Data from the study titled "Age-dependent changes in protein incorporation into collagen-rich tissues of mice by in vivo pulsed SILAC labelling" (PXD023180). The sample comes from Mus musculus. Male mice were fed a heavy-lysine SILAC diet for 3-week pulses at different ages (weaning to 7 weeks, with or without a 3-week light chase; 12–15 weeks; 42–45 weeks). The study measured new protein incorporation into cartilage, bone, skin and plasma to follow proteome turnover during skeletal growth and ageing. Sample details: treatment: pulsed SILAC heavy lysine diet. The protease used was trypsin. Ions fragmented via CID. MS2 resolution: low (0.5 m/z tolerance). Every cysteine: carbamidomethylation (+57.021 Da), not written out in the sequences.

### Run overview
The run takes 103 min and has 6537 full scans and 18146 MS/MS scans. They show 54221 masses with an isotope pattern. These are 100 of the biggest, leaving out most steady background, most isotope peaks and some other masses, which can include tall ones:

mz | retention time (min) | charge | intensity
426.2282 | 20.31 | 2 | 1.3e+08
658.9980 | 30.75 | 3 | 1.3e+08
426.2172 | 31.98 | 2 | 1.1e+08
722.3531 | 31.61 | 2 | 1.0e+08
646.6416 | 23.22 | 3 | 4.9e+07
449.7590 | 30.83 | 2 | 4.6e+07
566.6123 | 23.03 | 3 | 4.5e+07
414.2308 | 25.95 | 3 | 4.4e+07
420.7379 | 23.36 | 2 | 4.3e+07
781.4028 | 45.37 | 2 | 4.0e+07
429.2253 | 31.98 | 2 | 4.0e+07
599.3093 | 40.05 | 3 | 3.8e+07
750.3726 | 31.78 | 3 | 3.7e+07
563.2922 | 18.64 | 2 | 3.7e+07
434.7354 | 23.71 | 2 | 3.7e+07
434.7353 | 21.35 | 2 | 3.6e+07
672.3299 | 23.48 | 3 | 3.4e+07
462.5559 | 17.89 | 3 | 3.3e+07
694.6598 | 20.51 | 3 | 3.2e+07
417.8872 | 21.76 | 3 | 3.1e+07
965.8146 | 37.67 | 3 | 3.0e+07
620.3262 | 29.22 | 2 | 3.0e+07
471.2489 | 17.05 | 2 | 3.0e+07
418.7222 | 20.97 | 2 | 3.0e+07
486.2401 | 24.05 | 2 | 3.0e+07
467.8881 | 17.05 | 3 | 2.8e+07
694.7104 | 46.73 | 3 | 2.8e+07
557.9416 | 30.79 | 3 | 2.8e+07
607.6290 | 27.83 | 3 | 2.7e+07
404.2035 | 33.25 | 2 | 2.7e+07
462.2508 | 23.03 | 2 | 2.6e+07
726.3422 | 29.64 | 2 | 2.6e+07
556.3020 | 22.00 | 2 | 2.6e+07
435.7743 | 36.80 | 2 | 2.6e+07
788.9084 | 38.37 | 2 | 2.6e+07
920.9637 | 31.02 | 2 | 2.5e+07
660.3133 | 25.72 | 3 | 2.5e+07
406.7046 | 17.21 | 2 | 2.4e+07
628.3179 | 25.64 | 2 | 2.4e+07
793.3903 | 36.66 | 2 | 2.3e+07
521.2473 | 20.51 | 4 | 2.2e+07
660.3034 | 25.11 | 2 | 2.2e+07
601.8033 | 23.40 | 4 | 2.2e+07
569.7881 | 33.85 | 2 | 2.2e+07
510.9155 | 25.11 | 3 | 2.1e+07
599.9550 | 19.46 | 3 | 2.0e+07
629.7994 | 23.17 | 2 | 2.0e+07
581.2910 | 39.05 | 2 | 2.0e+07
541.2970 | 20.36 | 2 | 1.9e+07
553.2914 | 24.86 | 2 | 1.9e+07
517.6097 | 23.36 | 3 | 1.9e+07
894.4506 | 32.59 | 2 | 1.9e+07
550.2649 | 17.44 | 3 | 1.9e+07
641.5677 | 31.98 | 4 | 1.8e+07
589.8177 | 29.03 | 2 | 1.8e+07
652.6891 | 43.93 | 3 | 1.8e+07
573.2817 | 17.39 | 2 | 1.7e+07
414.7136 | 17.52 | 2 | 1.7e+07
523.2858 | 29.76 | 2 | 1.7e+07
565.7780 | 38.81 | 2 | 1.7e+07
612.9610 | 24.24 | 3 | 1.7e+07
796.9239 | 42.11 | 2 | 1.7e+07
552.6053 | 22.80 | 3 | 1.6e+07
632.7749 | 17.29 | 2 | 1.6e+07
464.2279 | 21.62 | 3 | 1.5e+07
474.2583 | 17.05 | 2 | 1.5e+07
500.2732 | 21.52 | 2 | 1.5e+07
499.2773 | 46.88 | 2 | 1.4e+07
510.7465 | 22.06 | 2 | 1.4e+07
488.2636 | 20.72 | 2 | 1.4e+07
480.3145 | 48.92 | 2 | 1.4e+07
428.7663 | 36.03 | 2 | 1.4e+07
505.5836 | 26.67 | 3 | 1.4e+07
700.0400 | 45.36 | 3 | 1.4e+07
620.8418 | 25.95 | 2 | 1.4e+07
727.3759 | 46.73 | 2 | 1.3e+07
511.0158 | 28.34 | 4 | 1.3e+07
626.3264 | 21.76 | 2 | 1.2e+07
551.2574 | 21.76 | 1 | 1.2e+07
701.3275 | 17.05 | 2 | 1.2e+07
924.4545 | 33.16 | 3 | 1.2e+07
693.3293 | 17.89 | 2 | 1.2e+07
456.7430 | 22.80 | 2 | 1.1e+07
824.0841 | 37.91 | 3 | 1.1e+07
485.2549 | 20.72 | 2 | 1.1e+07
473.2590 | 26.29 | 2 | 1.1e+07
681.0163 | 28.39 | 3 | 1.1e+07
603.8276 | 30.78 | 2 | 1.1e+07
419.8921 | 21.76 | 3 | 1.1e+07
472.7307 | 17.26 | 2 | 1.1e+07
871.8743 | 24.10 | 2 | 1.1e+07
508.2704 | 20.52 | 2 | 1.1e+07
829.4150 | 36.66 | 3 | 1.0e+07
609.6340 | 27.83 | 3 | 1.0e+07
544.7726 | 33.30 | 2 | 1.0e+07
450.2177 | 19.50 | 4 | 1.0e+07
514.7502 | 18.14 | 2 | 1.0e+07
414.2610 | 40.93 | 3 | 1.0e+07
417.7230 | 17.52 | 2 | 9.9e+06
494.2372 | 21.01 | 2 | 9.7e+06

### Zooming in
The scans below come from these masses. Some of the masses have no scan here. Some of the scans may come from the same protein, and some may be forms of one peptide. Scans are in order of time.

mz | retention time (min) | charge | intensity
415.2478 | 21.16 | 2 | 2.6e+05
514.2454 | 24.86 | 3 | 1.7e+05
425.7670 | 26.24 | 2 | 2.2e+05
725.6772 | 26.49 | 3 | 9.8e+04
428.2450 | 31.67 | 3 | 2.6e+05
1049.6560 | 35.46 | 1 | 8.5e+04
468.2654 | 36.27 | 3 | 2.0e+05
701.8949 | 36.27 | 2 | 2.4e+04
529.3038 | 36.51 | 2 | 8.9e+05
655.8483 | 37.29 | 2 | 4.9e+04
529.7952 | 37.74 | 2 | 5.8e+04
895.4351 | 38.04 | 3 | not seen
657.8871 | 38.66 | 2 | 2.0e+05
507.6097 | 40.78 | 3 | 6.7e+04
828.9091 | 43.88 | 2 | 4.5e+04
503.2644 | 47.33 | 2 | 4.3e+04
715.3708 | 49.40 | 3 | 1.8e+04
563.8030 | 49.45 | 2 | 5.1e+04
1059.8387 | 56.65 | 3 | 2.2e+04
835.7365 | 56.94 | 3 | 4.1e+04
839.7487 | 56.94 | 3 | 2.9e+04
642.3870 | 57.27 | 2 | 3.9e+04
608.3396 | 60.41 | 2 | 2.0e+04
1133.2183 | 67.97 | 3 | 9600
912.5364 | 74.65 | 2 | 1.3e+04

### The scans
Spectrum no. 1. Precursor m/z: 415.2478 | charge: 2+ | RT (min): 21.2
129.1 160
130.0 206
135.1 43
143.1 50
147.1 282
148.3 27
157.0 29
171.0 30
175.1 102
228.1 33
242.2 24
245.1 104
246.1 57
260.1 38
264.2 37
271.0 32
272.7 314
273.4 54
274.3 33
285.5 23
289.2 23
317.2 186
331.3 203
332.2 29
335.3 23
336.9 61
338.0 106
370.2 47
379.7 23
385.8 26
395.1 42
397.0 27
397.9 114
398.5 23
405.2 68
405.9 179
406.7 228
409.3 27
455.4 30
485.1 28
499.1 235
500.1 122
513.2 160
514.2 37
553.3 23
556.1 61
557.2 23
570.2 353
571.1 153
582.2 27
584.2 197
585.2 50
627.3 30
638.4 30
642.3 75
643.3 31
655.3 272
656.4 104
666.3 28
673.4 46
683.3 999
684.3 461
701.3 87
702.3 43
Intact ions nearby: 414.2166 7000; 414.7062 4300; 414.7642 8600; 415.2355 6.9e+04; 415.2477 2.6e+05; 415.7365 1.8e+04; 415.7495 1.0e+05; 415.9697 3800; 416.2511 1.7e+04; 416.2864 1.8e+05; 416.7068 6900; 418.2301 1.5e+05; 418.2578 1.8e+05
Putative peptide: RNVEAIK, 95%
Protein: Myosin-1 (Myh1, Q5SX40)
Marked peaks: 683.3 [b6], 684.3 [b6 M+1], 570.2 [b5], 147.1 [y1], 655.3 [y6-H2O or a6], 499.1 [b4], 130.0 [y1-NH3], 331.3 [y3], 129.1 [a1], 571.1 [b5 M+1], 370.2 [b3], 673.4 [y6], 260.1 [y2], 271.0 [b2], 666.3 [b6-NH3], 242.2 [y2-H2O], 553.3 [b5-NH3]

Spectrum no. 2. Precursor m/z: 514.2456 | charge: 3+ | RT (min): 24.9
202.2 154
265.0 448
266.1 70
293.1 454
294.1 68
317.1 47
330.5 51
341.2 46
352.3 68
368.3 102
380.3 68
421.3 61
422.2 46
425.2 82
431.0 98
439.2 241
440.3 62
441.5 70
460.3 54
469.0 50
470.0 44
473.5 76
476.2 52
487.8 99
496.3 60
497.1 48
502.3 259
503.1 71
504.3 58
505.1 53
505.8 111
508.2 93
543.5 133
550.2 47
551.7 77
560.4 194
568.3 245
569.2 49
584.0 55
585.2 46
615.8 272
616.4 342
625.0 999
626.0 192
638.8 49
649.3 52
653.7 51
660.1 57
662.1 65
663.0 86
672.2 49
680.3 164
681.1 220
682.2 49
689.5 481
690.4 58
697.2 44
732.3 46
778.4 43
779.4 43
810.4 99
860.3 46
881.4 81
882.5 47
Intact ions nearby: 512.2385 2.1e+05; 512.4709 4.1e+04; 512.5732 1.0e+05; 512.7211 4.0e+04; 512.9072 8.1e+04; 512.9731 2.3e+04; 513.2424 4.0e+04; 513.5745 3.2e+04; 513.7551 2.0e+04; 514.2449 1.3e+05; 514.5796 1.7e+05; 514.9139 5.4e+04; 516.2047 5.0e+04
Putative peptide: YEETHAELEASQK[Label:13C(6)], 99%
Protein: Myosin-1 (Myh1, Q5SX40) (or a close relative)
Marked peaks: 625.0 [y11++], 689.5 [y12++], 293.1 [b2], 265.0 [a2], 615.8 [y11-H2O++], 568.3 [y5], 439.2 [y4], 560.4 [y10++], 680.3 [y12-H2O++], 368.3 [y3], 810.4 [y7], 431.0 [b7++], 508.2 [precursor-H2O+++], 881.4 [y8], 440.3 [y4 M+1], 569.2 [y5 M+1], 550.2 [y5-H2O], 882.5 [y8 M+1], 341.2 [y6++], 860.3 [b7]

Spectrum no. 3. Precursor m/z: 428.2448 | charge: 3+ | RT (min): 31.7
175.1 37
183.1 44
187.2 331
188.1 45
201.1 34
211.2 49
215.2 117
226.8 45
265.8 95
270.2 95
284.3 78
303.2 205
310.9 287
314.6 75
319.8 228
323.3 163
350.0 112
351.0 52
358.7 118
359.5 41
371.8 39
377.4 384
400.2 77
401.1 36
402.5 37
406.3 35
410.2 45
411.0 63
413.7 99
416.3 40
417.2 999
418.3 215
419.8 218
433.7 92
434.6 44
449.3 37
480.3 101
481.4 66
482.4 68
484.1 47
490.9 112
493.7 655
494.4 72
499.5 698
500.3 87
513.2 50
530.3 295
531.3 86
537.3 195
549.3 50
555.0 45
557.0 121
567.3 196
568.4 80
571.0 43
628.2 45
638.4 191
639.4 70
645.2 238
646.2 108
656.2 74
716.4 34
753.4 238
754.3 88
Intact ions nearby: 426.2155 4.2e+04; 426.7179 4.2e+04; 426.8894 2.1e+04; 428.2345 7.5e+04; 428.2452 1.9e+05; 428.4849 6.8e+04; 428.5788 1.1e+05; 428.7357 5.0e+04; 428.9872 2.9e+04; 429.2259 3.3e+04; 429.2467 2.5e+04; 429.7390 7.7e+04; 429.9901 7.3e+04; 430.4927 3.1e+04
Putative peptide: IRPISADLNQR, 99%
Protein: Fatty acyl-CoA reductase 2 (Far2, Q7TNT2)
Marked peaks: 417.2 [y3], 377.4 [b7++], 530.3 [y4], 310.9 [b6-H2O++], 645.2 [y5], 753.4 [b7], 319.8 [b6++], 418.3 [y3 M+1], 303.2 [y2], 567.3 [b5], 638.4 [b6], 323.3 [y5++], 358.7 [y6++], 490.9 [b9++], 646.2 [y5 M+1], 480.3 [b4], 270.2 [b2], 265.8 [y4++], 433.7 [b8++], 754.3 [b7 M+1], 531.3 [y4 M+1], 568.4 [b5 M+1], 284.3 [b5++], 639.4 [b6 M+1], 513.2 [y4-NH3], 549.3 [b5-H2O], 175.1 [y1], 716.4 [y6]

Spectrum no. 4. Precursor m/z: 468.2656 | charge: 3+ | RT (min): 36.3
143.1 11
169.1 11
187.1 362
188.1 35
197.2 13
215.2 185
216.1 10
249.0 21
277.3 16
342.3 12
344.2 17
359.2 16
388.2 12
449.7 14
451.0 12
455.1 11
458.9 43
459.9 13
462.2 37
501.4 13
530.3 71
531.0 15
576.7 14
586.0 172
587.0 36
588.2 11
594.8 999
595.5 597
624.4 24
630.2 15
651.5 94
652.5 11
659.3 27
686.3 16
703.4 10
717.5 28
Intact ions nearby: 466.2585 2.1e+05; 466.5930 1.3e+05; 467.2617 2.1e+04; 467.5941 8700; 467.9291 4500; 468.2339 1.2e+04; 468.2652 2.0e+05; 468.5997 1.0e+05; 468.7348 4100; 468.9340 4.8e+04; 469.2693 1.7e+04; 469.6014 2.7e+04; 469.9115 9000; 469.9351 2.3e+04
Putative peptide: TLEDQVSELK[Label:13C(6)]TK[Label:13C(6)], 99%
Protein: Myosin-1 (Myh1, Q5SX40)
Marked peaks: 594.8 [y10++], 187.1 [a2], 215.2 [b2], 586.0 [y10-H2O++], 651.5 [y11++], 530.3 [y9++], 462.2 [precursor-H2O+++], 717.5 [y6]

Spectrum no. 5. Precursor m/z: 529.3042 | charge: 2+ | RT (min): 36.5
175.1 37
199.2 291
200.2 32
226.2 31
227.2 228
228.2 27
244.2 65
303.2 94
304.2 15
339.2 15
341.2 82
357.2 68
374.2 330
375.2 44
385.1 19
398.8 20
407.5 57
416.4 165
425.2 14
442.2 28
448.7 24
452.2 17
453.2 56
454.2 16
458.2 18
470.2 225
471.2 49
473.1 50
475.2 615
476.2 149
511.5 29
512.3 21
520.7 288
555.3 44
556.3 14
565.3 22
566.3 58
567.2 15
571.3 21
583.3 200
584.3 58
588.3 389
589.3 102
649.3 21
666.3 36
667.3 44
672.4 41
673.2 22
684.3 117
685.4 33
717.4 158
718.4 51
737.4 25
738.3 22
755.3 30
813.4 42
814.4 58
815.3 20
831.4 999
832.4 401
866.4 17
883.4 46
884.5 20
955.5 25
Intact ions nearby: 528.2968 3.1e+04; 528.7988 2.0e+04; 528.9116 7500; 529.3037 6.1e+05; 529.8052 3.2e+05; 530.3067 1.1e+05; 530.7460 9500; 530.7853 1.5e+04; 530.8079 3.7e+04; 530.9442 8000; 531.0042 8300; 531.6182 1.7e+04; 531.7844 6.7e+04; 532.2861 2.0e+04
Putative peptide: LINELTAQR, 99%
Protein: Myosin-1 (Myh1, Q5SX40) (or a close relative)
Marked peaks: 831.4 [y7], 475.2 [y4], 832.4 [y7 M+1], 588.3 [y5], 374.2 [y3], 199.2 [a2], 227.2 [b2], 470.2 [b4], 583.3 [b5], 416.4 [y7++], 717.4 [y6], 476.2 [y4 M+1], 684.3 [b6], 589.3 [y5 M+1], 303.2 [y2], 341.2 [b3], 357.2 [y3-NH3], 566.3 [b5-NH3], 814.4 [y7-NH3], 584.3 [b5 M+1], 453.2 [b4-NH3], 718.4 [y6 M+1], 471.2 [b4 M+1], 883.4 [b8], 375.2 [y3 M+1], 667.3 [b6-NH3], 813.4 [y7-H2O], 175.1 [y1], 666.3 [b6-H2O], 685.4 [b6 M+1], 755.3 [b7], 442.2 [a4], 737.4 [b7-H2O], 565.3 [b5-H2O], 571.3 [y5-NH3], 884.5 [b8 M+1], 815.3 [y7-NH3 M+1], 458.2 [y4-NH3], 452.2 [b4-H2O], 866.4 [b8-NH3], 454.2 [b4-NH3 M+1], 567.2 [b5-NH3 M+1]

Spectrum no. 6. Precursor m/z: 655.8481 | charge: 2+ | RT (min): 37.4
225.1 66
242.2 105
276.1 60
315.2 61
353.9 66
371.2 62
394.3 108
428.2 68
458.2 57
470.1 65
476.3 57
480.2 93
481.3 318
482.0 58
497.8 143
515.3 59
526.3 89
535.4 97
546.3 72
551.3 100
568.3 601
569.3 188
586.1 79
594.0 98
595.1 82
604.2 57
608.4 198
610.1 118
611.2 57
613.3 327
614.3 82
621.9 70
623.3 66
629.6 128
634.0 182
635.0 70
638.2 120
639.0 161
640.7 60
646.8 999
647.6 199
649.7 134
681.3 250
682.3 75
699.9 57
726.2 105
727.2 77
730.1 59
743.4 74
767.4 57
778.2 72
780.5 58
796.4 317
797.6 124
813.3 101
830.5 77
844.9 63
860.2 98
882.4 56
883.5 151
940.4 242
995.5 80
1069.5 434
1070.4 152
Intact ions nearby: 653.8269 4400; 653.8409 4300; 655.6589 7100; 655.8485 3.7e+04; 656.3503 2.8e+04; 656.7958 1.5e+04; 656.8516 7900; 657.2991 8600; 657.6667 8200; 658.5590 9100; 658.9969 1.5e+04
Putative peptide: QIEGSDLSSLQK[Label:13C(6)], 99%
Protein: Dermokine (Dmkn, Q6P253)
Marked peaks: 646.8 [precursor-H2O++], 568.3 [y5], 1069.5 [y10], 613.3 [b6-NH3], 481.3 [y4], 796.4 [y7], 681.3 [y6], 940.4 [y9], 569.3 [y5 M+1], 1070.4 [y10 M+1], 883.5 [y8], 394.3 [y3], 242.2 [b2], 813.3 [b8-NH3], 551.3 [y5-NH3], 535.4 [y10++], 614.3 [b6-NH3 M+1], 830.5 [b8], 682.3 [y6 M+1], 743.4 [b7], 428.2 [b4], 225.1 [b2-NH3], 371.2 [b3], 515.3 [b5]

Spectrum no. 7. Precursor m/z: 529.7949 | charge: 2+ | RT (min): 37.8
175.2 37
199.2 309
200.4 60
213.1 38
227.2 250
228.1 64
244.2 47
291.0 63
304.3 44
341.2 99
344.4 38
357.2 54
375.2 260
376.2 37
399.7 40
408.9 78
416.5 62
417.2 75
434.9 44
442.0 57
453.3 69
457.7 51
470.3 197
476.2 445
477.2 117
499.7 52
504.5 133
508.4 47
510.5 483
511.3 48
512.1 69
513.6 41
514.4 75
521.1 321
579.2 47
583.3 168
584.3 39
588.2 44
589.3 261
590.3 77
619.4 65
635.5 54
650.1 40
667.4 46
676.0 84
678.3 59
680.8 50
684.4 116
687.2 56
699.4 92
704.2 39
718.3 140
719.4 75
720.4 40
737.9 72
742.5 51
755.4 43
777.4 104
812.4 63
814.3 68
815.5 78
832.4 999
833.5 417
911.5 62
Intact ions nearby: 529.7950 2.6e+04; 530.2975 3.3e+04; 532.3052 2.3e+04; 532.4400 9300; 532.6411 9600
Compared with scan 5, the neutral mass is about 0.98 Da heavier. Shared peaks include scan 5's b2, b3, b4, b5, b6, b7 and y1.
Putative peptide: LINELTAQ[Deamidated]R, 99%
Protein: Myosin-1 (Myh1, Q5SX40) (or a close relative)
Marked peaks: 832.4 [y7], 476.2 [y4], 833.5 [y7 M+1], 521.1 [precursor-H2O++], 199.2 [a2], 589.3 [y5], 375.2 [y3], 227.2 [b2], 470.3 [b4], 583.3 [b5], 718.3 [y6], 477.2 [y4 M+1], 684.4 [b6], 341.2 [b3], 815.5 [y7-NH3], 590.3 [y5 M+1], 719.4 [y6 M+1], 453.3 [b4-NH3], 814.3 [y7-H2O], 357.2 [y3-H2O], 667.4 [b6-NH3], 304.3 [y2], 755.4 [b7], 584.3 [b5 M+1], 376.2 [y3 M+1], 175.2 [y1]

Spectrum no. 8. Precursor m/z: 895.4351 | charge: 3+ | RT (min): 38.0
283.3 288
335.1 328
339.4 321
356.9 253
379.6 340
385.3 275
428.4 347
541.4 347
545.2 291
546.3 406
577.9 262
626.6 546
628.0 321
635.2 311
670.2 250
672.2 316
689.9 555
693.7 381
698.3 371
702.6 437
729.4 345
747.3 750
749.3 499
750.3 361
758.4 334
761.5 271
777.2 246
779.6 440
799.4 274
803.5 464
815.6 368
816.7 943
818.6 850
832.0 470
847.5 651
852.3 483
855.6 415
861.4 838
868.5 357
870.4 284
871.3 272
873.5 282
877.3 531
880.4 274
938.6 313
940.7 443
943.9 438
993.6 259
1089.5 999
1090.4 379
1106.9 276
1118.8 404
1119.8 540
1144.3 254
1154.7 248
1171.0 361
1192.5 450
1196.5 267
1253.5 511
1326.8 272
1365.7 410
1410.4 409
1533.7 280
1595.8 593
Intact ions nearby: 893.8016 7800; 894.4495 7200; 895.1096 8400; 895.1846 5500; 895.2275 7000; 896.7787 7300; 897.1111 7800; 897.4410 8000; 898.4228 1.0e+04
Putative peptide: TEGGTTVTVKDDQVYPMNPPKYDK with an M+1 precursor, 55% or another sequence or form, 45%
Protein: Myosin-1 (Myh1, Q5SX40), if the peptide is right
Marked peaks: 1089.5 [y9 or b11], 818.6 [y22+++], 861.4 [y7], 747.3 [b8 or y6], 1119.8 [y19++], 855.6 [y14++], 545.2 [b11++ or y9++], 799.4 [y21+++]

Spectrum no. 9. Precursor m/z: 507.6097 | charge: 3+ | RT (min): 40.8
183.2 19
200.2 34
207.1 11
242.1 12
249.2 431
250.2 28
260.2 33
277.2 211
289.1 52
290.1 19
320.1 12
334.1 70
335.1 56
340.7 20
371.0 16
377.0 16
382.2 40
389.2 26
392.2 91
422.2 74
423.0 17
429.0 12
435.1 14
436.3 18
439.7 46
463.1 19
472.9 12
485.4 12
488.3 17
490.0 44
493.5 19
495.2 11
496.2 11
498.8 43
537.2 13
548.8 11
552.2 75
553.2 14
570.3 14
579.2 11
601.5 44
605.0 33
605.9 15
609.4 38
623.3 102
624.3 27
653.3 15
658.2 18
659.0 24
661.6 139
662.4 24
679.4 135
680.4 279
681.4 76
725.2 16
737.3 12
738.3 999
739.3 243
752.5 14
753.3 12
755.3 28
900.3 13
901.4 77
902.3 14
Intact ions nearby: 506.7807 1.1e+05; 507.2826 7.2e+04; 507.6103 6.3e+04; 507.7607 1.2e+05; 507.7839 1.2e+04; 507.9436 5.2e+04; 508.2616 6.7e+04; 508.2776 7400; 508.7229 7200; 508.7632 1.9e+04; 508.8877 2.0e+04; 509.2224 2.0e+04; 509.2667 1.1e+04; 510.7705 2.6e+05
Putative peptide: AQIIHDSFNLASAK[Label:13C(6)], 99%
Protein: Aminopeptidase N (Anpep, P97449)
Marked peaks: 661.6 [y12++], 422.2 [y8++], 382.2 [y4], 609.4 [y6], 200.2 [b2], 605.0 [y11++]

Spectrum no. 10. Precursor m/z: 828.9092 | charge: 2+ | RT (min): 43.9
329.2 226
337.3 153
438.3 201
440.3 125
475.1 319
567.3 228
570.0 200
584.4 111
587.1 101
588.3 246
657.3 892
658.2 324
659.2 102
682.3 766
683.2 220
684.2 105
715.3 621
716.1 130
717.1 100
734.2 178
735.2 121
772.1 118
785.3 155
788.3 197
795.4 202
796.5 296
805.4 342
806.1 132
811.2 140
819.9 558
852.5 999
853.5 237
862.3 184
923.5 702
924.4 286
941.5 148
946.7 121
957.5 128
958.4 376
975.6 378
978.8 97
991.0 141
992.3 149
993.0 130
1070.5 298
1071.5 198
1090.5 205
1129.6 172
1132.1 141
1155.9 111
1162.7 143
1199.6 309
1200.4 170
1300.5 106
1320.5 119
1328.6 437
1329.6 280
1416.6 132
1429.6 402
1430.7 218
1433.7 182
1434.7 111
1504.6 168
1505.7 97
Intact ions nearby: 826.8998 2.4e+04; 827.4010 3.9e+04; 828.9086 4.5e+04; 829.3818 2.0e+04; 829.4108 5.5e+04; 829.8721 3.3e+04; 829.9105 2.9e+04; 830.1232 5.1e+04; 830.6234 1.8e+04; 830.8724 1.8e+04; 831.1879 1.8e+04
Putative peptide: NLTEEM[Oxidation]AGLDETIAK[Label:13C(6)], 99%
Protein: Myosin-1 (Myh1, Q5SX40) (or a close relative)
Marked peaks: 852.5 [y8], 682.3 [y6], 923.5 [y9], 715.3 [y13++], 819.9 [precursor-H2O++], 1328.6 [y12], 1429.6 [y13], 975.6 [b9], 958.4 [b9-NH3], 805.4 [b7], 1199.6 [y11], 1070.5 [y10], 924.4 [y9 M+1], 1329.6 [y12 M+1], 853.5 [y8 M+1], 567.3 [y5], 329.2 [b3], 683.2 [y6 M+1], 1430.7 [y13 M+1], 1090.5 [b10], 795.4 [y7], 438.3 [y4], 1071.5 [y10 M+1], 788.3 [b7-NH3], 862.3 [b8], 1433.7 [b13], 734.2 [b6], 1200.4 [y11 M+1], 1504.6 [b14], 337.3 [y3], 1416.6 [b13-NH3], 957.5 [b9-H2O], 440.3 [b4-H2O], 1320.5 [b12], 772.1 [y14++], 1434.7 [b13 M+1], 1505.7 [b14 M+1]

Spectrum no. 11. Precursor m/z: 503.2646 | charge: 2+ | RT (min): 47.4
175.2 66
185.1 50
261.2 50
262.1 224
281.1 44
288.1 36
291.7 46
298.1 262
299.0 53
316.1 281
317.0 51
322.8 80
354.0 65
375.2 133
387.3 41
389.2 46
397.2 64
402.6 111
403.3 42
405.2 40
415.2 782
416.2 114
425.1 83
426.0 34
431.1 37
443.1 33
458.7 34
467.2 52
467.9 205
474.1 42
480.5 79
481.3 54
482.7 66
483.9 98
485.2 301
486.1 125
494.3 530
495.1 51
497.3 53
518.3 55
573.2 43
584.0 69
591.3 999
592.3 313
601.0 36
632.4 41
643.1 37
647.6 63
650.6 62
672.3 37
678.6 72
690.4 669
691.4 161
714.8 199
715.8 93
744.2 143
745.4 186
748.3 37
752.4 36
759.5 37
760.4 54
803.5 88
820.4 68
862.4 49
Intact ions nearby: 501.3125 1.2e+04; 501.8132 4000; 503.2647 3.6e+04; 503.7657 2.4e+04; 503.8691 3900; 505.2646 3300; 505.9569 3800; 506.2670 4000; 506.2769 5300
Putative peptide: DSLVSQ[Deamidated]LSR, 98%
Protein: Myosin-1 (Myh1, Q5SX40)
Marked peaks: 591.3 [y5], 415.2 [b4], 690.4 [y6], 494.3 [precursor-H2O++], 592.3 [y5 M+1], 316.1 [b3], 298.1 [b3-H2O], 262.1 [y2], 691.4 [y6 M+1], 744.2 [b7], 375.2 [y3], 416.2 [b4 M+1], 803.5 [y7], 397.2 [b4-H2O], 185.1 [b2-H2O], 573.2 [y5-H2O], 672.3 [y6-H2O], 288.1 [a3]

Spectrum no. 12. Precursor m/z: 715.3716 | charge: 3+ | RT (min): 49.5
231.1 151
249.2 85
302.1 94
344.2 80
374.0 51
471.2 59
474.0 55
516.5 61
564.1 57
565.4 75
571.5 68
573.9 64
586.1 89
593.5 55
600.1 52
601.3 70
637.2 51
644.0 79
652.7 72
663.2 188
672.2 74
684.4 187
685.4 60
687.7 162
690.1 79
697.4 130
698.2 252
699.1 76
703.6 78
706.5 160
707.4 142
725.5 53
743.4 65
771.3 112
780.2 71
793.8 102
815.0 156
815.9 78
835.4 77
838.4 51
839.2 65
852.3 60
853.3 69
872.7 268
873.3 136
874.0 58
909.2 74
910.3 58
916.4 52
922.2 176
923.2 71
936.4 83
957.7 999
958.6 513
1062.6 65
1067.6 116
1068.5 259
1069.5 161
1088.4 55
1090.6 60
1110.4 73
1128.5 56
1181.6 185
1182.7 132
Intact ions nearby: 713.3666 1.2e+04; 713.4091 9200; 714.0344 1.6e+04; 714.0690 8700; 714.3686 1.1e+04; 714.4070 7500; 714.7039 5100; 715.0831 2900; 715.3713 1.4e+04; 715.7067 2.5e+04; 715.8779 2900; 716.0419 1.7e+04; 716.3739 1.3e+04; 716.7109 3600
Putative peptide: VMAVDALASSHPLSSPADEIK[Label:13C(6)], 99%
Protein: Aminopeptidase N (Anpep, P97449)
Marked peaks: 957.7 [y19++], 872.7 [y17++], 1181.6 [y11-H2O], 922.2 [y18++], 687.7 [y13++], 815.0 [y16++], 231.1 [b2], 1182.7 [y11-H2O M+1], 771.3 [b8], 302.1 [b3], 249.2 [y2-NH3], 644.0 [y12++], 835.4 [y8-NH3], 1062.6 [y10], 852.3 [y8]

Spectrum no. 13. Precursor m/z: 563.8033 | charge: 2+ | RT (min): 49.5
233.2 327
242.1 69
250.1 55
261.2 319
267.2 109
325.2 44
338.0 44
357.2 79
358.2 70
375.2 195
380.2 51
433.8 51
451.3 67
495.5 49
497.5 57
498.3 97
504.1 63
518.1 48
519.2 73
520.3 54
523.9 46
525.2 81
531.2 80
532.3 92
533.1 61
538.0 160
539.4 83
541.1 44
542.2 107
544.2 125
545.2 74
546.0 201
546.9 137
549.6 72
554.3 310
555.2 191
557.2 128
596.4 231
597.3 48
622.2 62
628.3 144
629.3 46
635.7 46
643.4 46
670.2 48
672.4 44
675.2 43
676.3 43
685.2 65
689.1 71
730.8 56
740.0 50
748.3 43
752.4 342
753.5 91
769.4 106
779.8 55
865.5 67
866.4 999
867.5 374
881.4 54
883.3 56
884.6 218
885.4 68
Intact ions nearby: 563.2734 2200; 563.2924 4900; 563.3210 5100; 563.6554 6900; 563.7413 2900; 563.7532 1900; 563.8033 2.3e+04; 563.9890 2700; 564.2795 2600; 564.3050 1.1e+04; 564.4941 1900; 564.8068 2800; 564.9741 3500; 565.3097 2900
Putative peptide: FINWDAINK[Label:13C(6)], 99%
Protein: Dermokine (Dmkn, Q6P253)
Marked peaks: 866.4 [y7], 867.5 [y7 M+1], 752.4 [y6], 233.2 [a2], 261.2 [b2], 554.3 [precursor-H2O++], 375.2 [b3], 544.2 [b4-NH3], 267.2 [y2], 753.5 [y6 M+1], 357.2 [b3-H2O], 451.3 [y4]

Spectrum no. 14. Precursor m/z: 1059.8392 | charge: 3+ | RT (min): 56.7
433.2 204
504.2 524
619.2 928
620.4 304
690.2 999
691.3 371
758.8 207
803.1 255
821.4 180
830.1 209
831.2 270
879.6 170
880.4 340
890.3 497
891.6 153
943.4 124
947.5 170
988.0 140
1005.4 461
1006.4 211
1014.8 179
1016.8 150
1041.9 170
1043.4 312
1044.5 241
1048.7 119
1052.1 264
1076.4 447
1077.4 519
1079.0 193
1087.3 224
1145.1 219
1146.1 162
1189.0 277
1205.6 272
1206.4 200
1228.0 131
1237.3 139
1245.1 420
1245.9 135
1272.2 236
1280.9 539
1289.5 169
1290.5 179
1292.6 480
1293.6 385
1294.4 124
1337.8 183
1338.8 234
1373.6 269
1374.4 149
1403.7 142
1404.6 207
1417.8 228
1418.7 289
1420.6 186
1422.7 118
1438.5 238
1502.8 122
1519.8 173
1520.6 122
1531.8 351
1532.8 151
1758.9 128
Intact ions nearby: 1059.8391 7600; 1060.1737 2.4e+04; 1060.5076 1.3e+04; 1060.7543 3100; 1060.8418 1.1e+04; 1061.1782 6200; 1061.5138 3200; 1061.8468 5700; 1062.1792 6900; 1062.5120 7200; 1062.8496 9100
Putative peptide: M[Oxidation]VALMQEKNDLQLQVQSEADSLADAEER, 50% or MVALM[Oxidation]QEKNDLQLQVQSEADSLADAEER, 45%
The site of the modification is ambiguous.
Protein: Myosin-1 (Myh1, Q5SX40)
Marked peaks for the first candidate: 690.2 [y6 or b6], 619.2 [y5], 504.2 [y4], 890.3 [y8], 1292.6 [y12], 1005.4 [y9], 1076.4 [y10], 1293.6 [y12 M+1], 620.4 [y5 M+1], 1373.6 [b25++], 1417.8 [b12], 1087.3 [b19++], 1006.4 [y9 M+1], 830.1 [b14++ or y22+++], 433.2 [y3], 1420.6 [y13], 1337.8 [b24++], 821.4 [b14-NH3++ or b14-H2O++], 947.5 [b8], 879.6 [b15++], 1289.5 [b11], 943.4 [b16++]

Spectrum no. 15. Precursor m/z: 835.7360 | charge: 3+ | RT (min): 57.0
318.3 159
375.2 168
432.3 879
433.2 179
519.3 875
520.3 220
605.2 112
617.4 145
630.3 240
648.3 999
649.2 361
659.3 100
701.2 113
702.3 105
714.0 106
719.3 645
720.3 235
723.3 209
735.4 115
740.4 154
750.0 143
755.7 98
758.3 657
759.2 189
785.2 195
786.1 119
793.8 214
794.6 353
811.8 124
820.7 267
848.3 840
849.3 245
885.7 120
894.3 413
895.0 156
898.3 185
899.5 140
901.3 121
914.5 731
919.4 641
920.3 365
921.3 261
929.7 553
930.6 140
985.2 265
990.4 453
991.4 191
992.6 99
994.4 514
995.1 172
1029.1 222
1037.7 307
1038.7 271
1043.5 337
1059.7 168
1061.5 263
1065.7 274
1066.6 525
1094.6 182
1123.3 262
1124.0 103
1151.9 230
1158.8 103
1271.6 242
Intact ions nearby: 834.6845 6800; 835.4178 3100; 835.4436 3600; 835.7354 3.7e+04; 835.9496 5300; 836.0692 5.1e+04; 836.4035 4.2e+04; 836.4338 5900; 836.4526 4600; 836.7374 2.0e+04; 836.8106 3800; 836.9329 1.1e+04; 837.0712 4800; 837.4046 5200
Putative peptide: SSM[Oxidation]KTLAYLFSGAAAAAEAESGGGGGK, 99%
Protein: Myosin-1 (Myh1, Q5SX40)
Marked peaks: 648.3 [y8], 432.3 [y6], 519.3 [y7], 848.3 [y10], 758.3 [b15++], 719.3 [y9], 919.4 [y11], 929.7 [b19++], 994.4 [b20++], 990.4 [y12], 894.3 [b18++], 920.3 [y11 M+1], 649.2 [y8 M+1], 1037.7 [b21++], 1061.5 [y13], 1123.3 [b24++], 849.3 [y10 M+1], 630.3 [y8-H2O], 720.3 [y9 M+1], 520.3 [y7 M+1], 793.8 [b16++], 991.4 [y12 M+1], 898.3 [b8], 1094.6 [b23++], 433.2 [y6 M+1], 375.2 [y5], 318.3 [y4], 735.4 [b7], 714.0 [b14-H2O++]

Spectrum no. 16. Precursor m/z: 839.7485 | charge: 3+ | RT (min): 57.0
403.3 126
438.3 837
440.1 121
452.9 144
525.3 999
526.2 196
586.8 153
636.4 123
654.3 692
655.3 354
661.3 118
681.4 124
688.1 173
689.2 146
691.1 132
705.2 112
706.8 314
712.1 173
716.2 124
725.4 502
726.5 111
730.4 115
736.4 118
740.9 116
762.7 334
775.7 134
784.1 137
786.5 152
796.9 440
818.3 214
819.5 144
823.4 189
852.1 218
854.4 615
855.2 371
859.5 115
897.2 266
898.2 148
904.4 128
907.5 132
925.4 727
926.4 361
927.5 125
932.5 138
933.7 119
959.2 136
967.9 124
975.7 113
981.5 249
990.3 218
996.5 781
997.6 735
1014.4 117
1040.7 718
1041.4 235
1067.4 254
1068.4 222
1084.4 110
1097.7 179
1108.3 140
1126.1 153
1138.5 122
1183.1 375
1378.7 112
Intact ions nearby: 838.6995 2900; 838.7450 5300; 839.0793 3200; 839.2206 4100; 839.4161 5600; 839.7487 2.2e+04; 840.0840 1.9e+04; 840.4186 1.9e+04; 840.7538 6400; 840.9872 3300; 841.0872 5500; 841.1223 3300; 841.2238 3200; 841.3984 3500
Putative peptide: SSM[Oxidation]K[Label:13C(6)]TLAYLFSGAAAAAEAESGGGGGK[Label:13C(6)], 99%
Protein: Myosin-1 (Myh1, Q5SX40)
Marked peaks: 525.3 [y7], 438.3 [y6], 996.5 [y12], 925.4 [y11], 1040.7 [b21++], 654.3 [y8], 854.4 [y10], 725.4 [y9], 796.9 [b16++], 1183.1 [b26++], 855.2 [y10 M+1], 926.4 [y11 M+1], 655.3 [y8 M+1], 897.2 [b18++], 1067.4 [y13], 526.2 [y7 M+1], 823.4 [b17-H2O++], 1097.7 [b23++], 1126.1 [b24++], 452.9 [b8++], 932.5 [b19++], 907.5 [y11-H2O], 904.4 [b8], 681.4 [b13-H2O++], 1138.5 [y14], 726.5 [y9 M+1]

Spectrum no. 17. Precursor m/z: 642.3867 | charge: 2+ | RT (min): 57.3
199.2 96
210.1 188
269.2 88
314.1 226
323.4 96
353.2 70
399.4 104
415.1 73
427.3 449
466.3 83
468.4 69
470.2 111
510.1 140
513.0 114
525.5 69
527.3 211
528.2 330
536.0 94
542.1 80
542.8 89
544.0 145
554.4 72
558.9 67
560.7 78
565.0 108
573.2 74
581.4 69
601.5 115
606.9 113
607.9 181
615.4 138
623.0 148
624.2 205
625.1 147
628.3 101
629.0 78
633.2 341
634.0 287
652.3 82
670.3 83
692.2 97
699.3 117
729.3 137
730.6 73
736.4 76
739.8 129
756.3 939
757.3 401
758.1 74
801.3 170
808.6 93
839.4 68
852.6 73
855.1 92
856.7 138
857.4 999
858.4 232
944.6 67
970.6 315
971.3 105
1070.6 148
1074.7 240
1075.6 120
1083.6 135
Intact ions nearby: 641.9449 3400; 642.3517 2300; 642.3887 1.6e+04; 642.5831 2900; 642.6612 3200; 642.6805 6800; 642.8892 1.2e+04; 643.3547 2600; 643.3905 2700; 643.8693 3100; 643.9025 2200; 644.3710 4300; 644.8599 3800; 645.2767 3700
Putative peptide: SILITGATGFLGK[Label:13C(6)], 99%
Protein: Fatty acyl-CoA reductase 2 (Far2, Q7TNT2)
Marked peaks: 857.4 [y9], 756.3 [y8], 427.3 [b4], 633.2 [precursor-H2O++], 528.2 [b5], 970.6 [y10], 1074.7 [b11], 858.4 [y9 M+1], 314.1 [b3], 527.3 [y5], 210.1 [y2], 510.1 [b5-H2O or y5-NH3], 1083.6 [y11], 1075.6 [b11 M+1], 699.3 [y7], 470.2 [y4], 628.3 [y6], 323.4 [y3], 542.1 [y11++], 839.4 [y9-H2O]

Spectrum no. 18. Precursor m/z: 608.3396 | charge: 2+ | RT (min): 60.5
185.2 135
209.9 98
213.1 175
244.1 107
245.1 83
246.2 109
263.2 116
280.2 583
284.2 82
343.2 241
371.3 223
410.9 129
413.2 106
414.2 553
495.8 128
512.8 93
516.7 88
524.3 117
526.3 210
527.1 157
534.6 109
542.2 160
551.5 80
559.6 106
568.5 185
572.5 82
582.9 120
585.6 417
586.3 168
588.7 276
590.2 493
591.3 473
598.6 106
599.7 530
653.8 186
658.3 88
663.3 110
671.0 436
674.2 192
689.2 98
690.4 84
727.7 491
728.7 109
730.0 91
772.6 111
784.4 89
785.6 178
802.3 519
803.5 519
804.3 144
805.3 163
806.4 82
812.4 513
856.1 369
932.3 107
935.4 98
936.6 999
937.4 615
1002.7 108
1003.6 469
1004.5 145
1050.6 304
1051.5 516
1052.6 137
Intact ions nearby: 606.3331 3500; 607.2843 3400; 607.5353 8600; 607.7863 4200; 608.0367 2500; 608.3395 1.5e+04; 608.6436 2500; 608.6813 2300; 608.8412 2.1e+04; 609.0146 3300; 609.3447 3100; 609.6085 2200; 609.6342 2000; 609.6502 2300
Putative peptide: IVAEEFLK[Label:13C(6)]NF, 99%
Protein: Actin-related protein 2/3 complex subunit 4 (Arpc4, P59999)
Marked peaks: 936.6 [b8], 937.4 [b8 M+1], 280.2 [y2], 414.2 [y3], 599.7 [precursor-H2O++], 802.3 [b7], 803.5 [y6], 1003.6 [y8], 1050.6 [b9], 213.1 [b2], 542.2 [b5], 1004.5 [y8 M+1], 804.3 [y6 M+1], 185.2 [a2], 524.3 [b5-H2O], 413.2 [b4], 689.2 [b6], 784.4 [b7-H2O], 284.2 [b3]

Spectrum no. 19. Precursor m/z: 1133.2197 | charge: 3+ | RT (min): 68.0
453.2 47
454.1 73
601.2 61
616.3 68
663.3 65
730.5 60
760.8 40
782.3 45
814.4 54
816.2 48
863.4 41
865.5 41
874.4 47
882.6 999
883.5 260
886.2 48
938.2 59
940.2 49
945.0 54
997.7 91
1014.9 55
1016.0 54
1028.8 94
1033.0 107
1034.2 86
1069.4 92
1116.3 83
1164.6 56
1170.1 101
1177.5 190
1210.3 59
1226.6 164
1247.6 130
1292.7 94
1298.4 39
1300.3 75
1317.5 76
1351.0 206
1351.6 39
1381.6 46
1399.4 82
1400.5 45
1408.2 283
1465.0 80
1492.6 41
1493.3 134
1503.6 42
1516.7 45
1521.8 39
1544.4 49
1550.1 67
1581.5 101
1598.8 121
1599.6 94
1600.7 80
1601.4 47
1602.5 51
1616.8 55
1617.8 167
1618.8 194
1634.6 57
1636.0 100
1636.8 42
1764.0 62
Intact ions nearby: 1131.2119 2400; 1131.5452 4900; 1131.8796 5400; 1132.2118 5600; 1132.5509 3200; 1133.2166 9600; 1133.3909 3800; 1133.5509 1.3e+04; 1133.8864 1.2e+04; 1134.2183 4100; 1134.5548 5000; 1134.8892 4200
Putative peptide: EAVNGLNTM[Oxidation]NSDASTLPFNIDNFWENLK[Label:13C(6)]SK[Label:13C(6)], 99%
Protein: Dermokine (Dmkn, Q6P253)
Marked peaks: 882.6 [y14++], 1351.0 [y23++], 1177.5 [y9], 1226.6 [y21++], 1033.0 [y17++], 1170.1 [y20++], 1292.7 [y10], 1399.4 [b25++ or y24-NH3++], 1300.3 [y22++], 454.1 [b5-NH3], 1764.0 [y14], 730.5 [y6], 1616.8 [b16-H2O], 940.2 [b18++], 453.2 [b5-H2O], 782.3 [b8-NH3], 1521.8 [b15]

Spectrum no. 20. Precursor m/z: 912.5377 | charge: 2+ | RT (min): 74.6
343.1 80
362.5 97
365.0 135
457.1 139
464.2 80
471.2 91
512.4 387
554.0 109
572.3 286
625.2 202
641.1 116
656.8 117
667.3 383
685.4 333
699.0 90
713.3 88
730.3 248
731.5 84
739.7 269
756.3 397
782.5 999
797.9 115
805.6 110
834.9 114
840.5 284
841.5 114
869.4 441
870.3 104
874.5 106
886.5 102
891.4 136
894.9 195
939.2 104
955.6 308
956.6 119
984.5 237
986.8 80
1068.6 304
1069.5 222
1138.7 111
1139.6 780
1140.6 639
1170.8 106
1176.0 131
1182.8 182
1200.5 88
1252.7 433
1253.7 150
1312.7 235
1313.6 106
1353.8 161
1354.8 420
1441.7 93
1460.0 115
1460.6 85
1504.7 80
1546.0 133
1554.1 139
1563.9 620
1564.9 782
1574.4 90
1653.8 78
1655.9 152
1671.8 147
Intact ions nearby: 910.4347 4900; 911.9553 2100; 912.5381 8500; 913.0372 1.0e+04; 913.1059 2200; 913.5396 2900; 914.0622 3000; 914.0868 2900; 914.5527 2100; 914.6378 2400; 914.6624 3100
Putative peptide: M[Oxidation]IPITLALDNTLFLVK[Label:13C(6)], 98%
Protein: Aminopeptidase N (Anpep, P97449)
Marked peaks: 782.5 [y14++], 1139.6 [y10], 1140.6 [y10 M+1], 1563.9 [y14], 869.4 [b8], 1252.7 [y11], 756.3 [b7], 512.4 [y4], 667.3 [b6-H2O], 685.4 [b6], 955.6 [y8], 1068.6 [y9], 572.3 [b5], 840.5 [y7], 984.5 [b9], 1312.7 [b12], 1069.5 [y9 M+1], 1353.8 [y12], 1253.7 [y11 M+1], 1671.8 [b15], 956.6 [y8 M+1], 841.5 [y7 M+1], 1313.6 [b12 M+1], 870.3 [b8 M+1], 1441.7 [b13-H2O], 471.2 [b4], 1653.8 [b15-H2O]

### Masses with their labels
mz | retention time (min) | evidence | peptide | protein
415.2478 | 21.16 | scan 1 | RNVEAIK | Myh1
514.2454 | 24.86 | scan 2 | YEETHAELEASQK[Label:13C(6)] | Myh1 (or a close relative)
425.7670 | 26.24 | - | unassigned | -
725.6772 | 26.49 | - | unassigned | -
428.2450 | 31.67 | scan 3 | IRPISADLNQR | Far2
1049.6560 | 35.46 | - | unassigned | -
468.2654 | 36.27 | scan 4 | TLEDQVSELK[Label:13C(6)]TK[Label:13C(6)] | Myh1
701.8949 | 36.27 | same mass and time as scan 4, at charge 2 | TLEDQVSELK[Label:13C(6)]TK[Label:13C(6)] | Myh1
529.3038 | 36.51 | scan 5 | LINELTAQR | Myh1 (or a close relative)
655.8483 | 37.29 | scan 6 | QIEGSDLSSLQK[Label:13C(6)] | Dmkn
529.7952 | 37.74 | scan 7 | LINELTAQ[Deamidated]R | Myh1 (or a close relative)
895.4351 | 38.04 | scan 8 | TEGGTTVTVKDDQVYPMNPPKYDK with an M+1 precursor (uncertain) | Myh1, if the peptide is right
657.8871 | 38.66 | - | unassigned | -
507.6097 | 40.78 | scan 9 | AQIIHDSFNLASAK[Label:13C(6)] | Anpep
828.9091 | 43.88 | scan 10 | NLTEEM[Oxidation]AGLDETIAK[Label:13C(6)] | Myh1 (or a close relative)
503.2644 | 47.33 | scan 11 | DSLVSQ[Deamidated]LSR | Myh1
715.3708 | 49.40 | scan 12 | VMAVDALASSHPLSSPADEIK[Label:13C(6)] | Anpep
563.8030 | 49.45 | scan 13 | FINWDAINK[Label:13C(6)] | Dmkn
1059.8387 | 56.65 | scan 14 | M[Oxidation]VALMQEKNDLQLQVQSEADSLADAEER (site uncertain) | Myh1
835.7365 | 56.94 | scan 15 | SSM[Oxidation]KTLAYLFSGAAAAAEAESGGGGGK | Myh1
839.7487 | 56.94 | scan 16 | SSM[Oxidation]K[Label:13C(6)]TLAYLFSGAAAAAEAESGGGGGK[Label:13C(6)] | Myh1
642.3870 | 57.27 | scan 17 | SILITGATGFLGK[Label:13C(6)] | Far2
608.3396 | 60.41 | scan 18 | IVAEEFLK[Label:13C(6)]NF | Arpc4
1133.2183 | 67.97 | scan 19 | EAVNGLNTM[Oxidation]NSDASTLPFNIDNFWENLK[Label:13C(6)]SK[Label:13C(6)] | Dmkn
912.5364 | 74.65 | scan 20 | M[Oxidation]IPITLALDNTLFLVK[Label:13C(6)] | Anpep

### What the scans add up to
- Scans 1, 2, 4, 5, 7, 10, 11, 14, 15 and 16: 8 peptides of Myosin-1 (Myh1, Q5SX40). These scans cover residues 615-641, 884-911, 984-998, 1258-1269, 1276-1284, 1302-1310, 1467-1479 and 1839-1845 of its 1942 residues. 3 of the peptides could also come from a close relative. Scan 8 may belong here too.
- Scans 3 and 17: 2 peptides of Fatty acyl-CoA reductase 2 (Far2, Q7TNT2). These scans cover residues 12-24 and 79-89 of its 515 residues.
- Scans 6, 13 and 19: 3 peptides of Dermokine (Dmkn, Q6P253). These scans cover residues 364-393, 396-404 and 436-447 of its 517 residues.
- Scans 9, 12 and 20: 3 peptides of Aminopeptidase N (Anpep, P97449). These scans cover residues 442-462 and 658-687 of its 966 residues.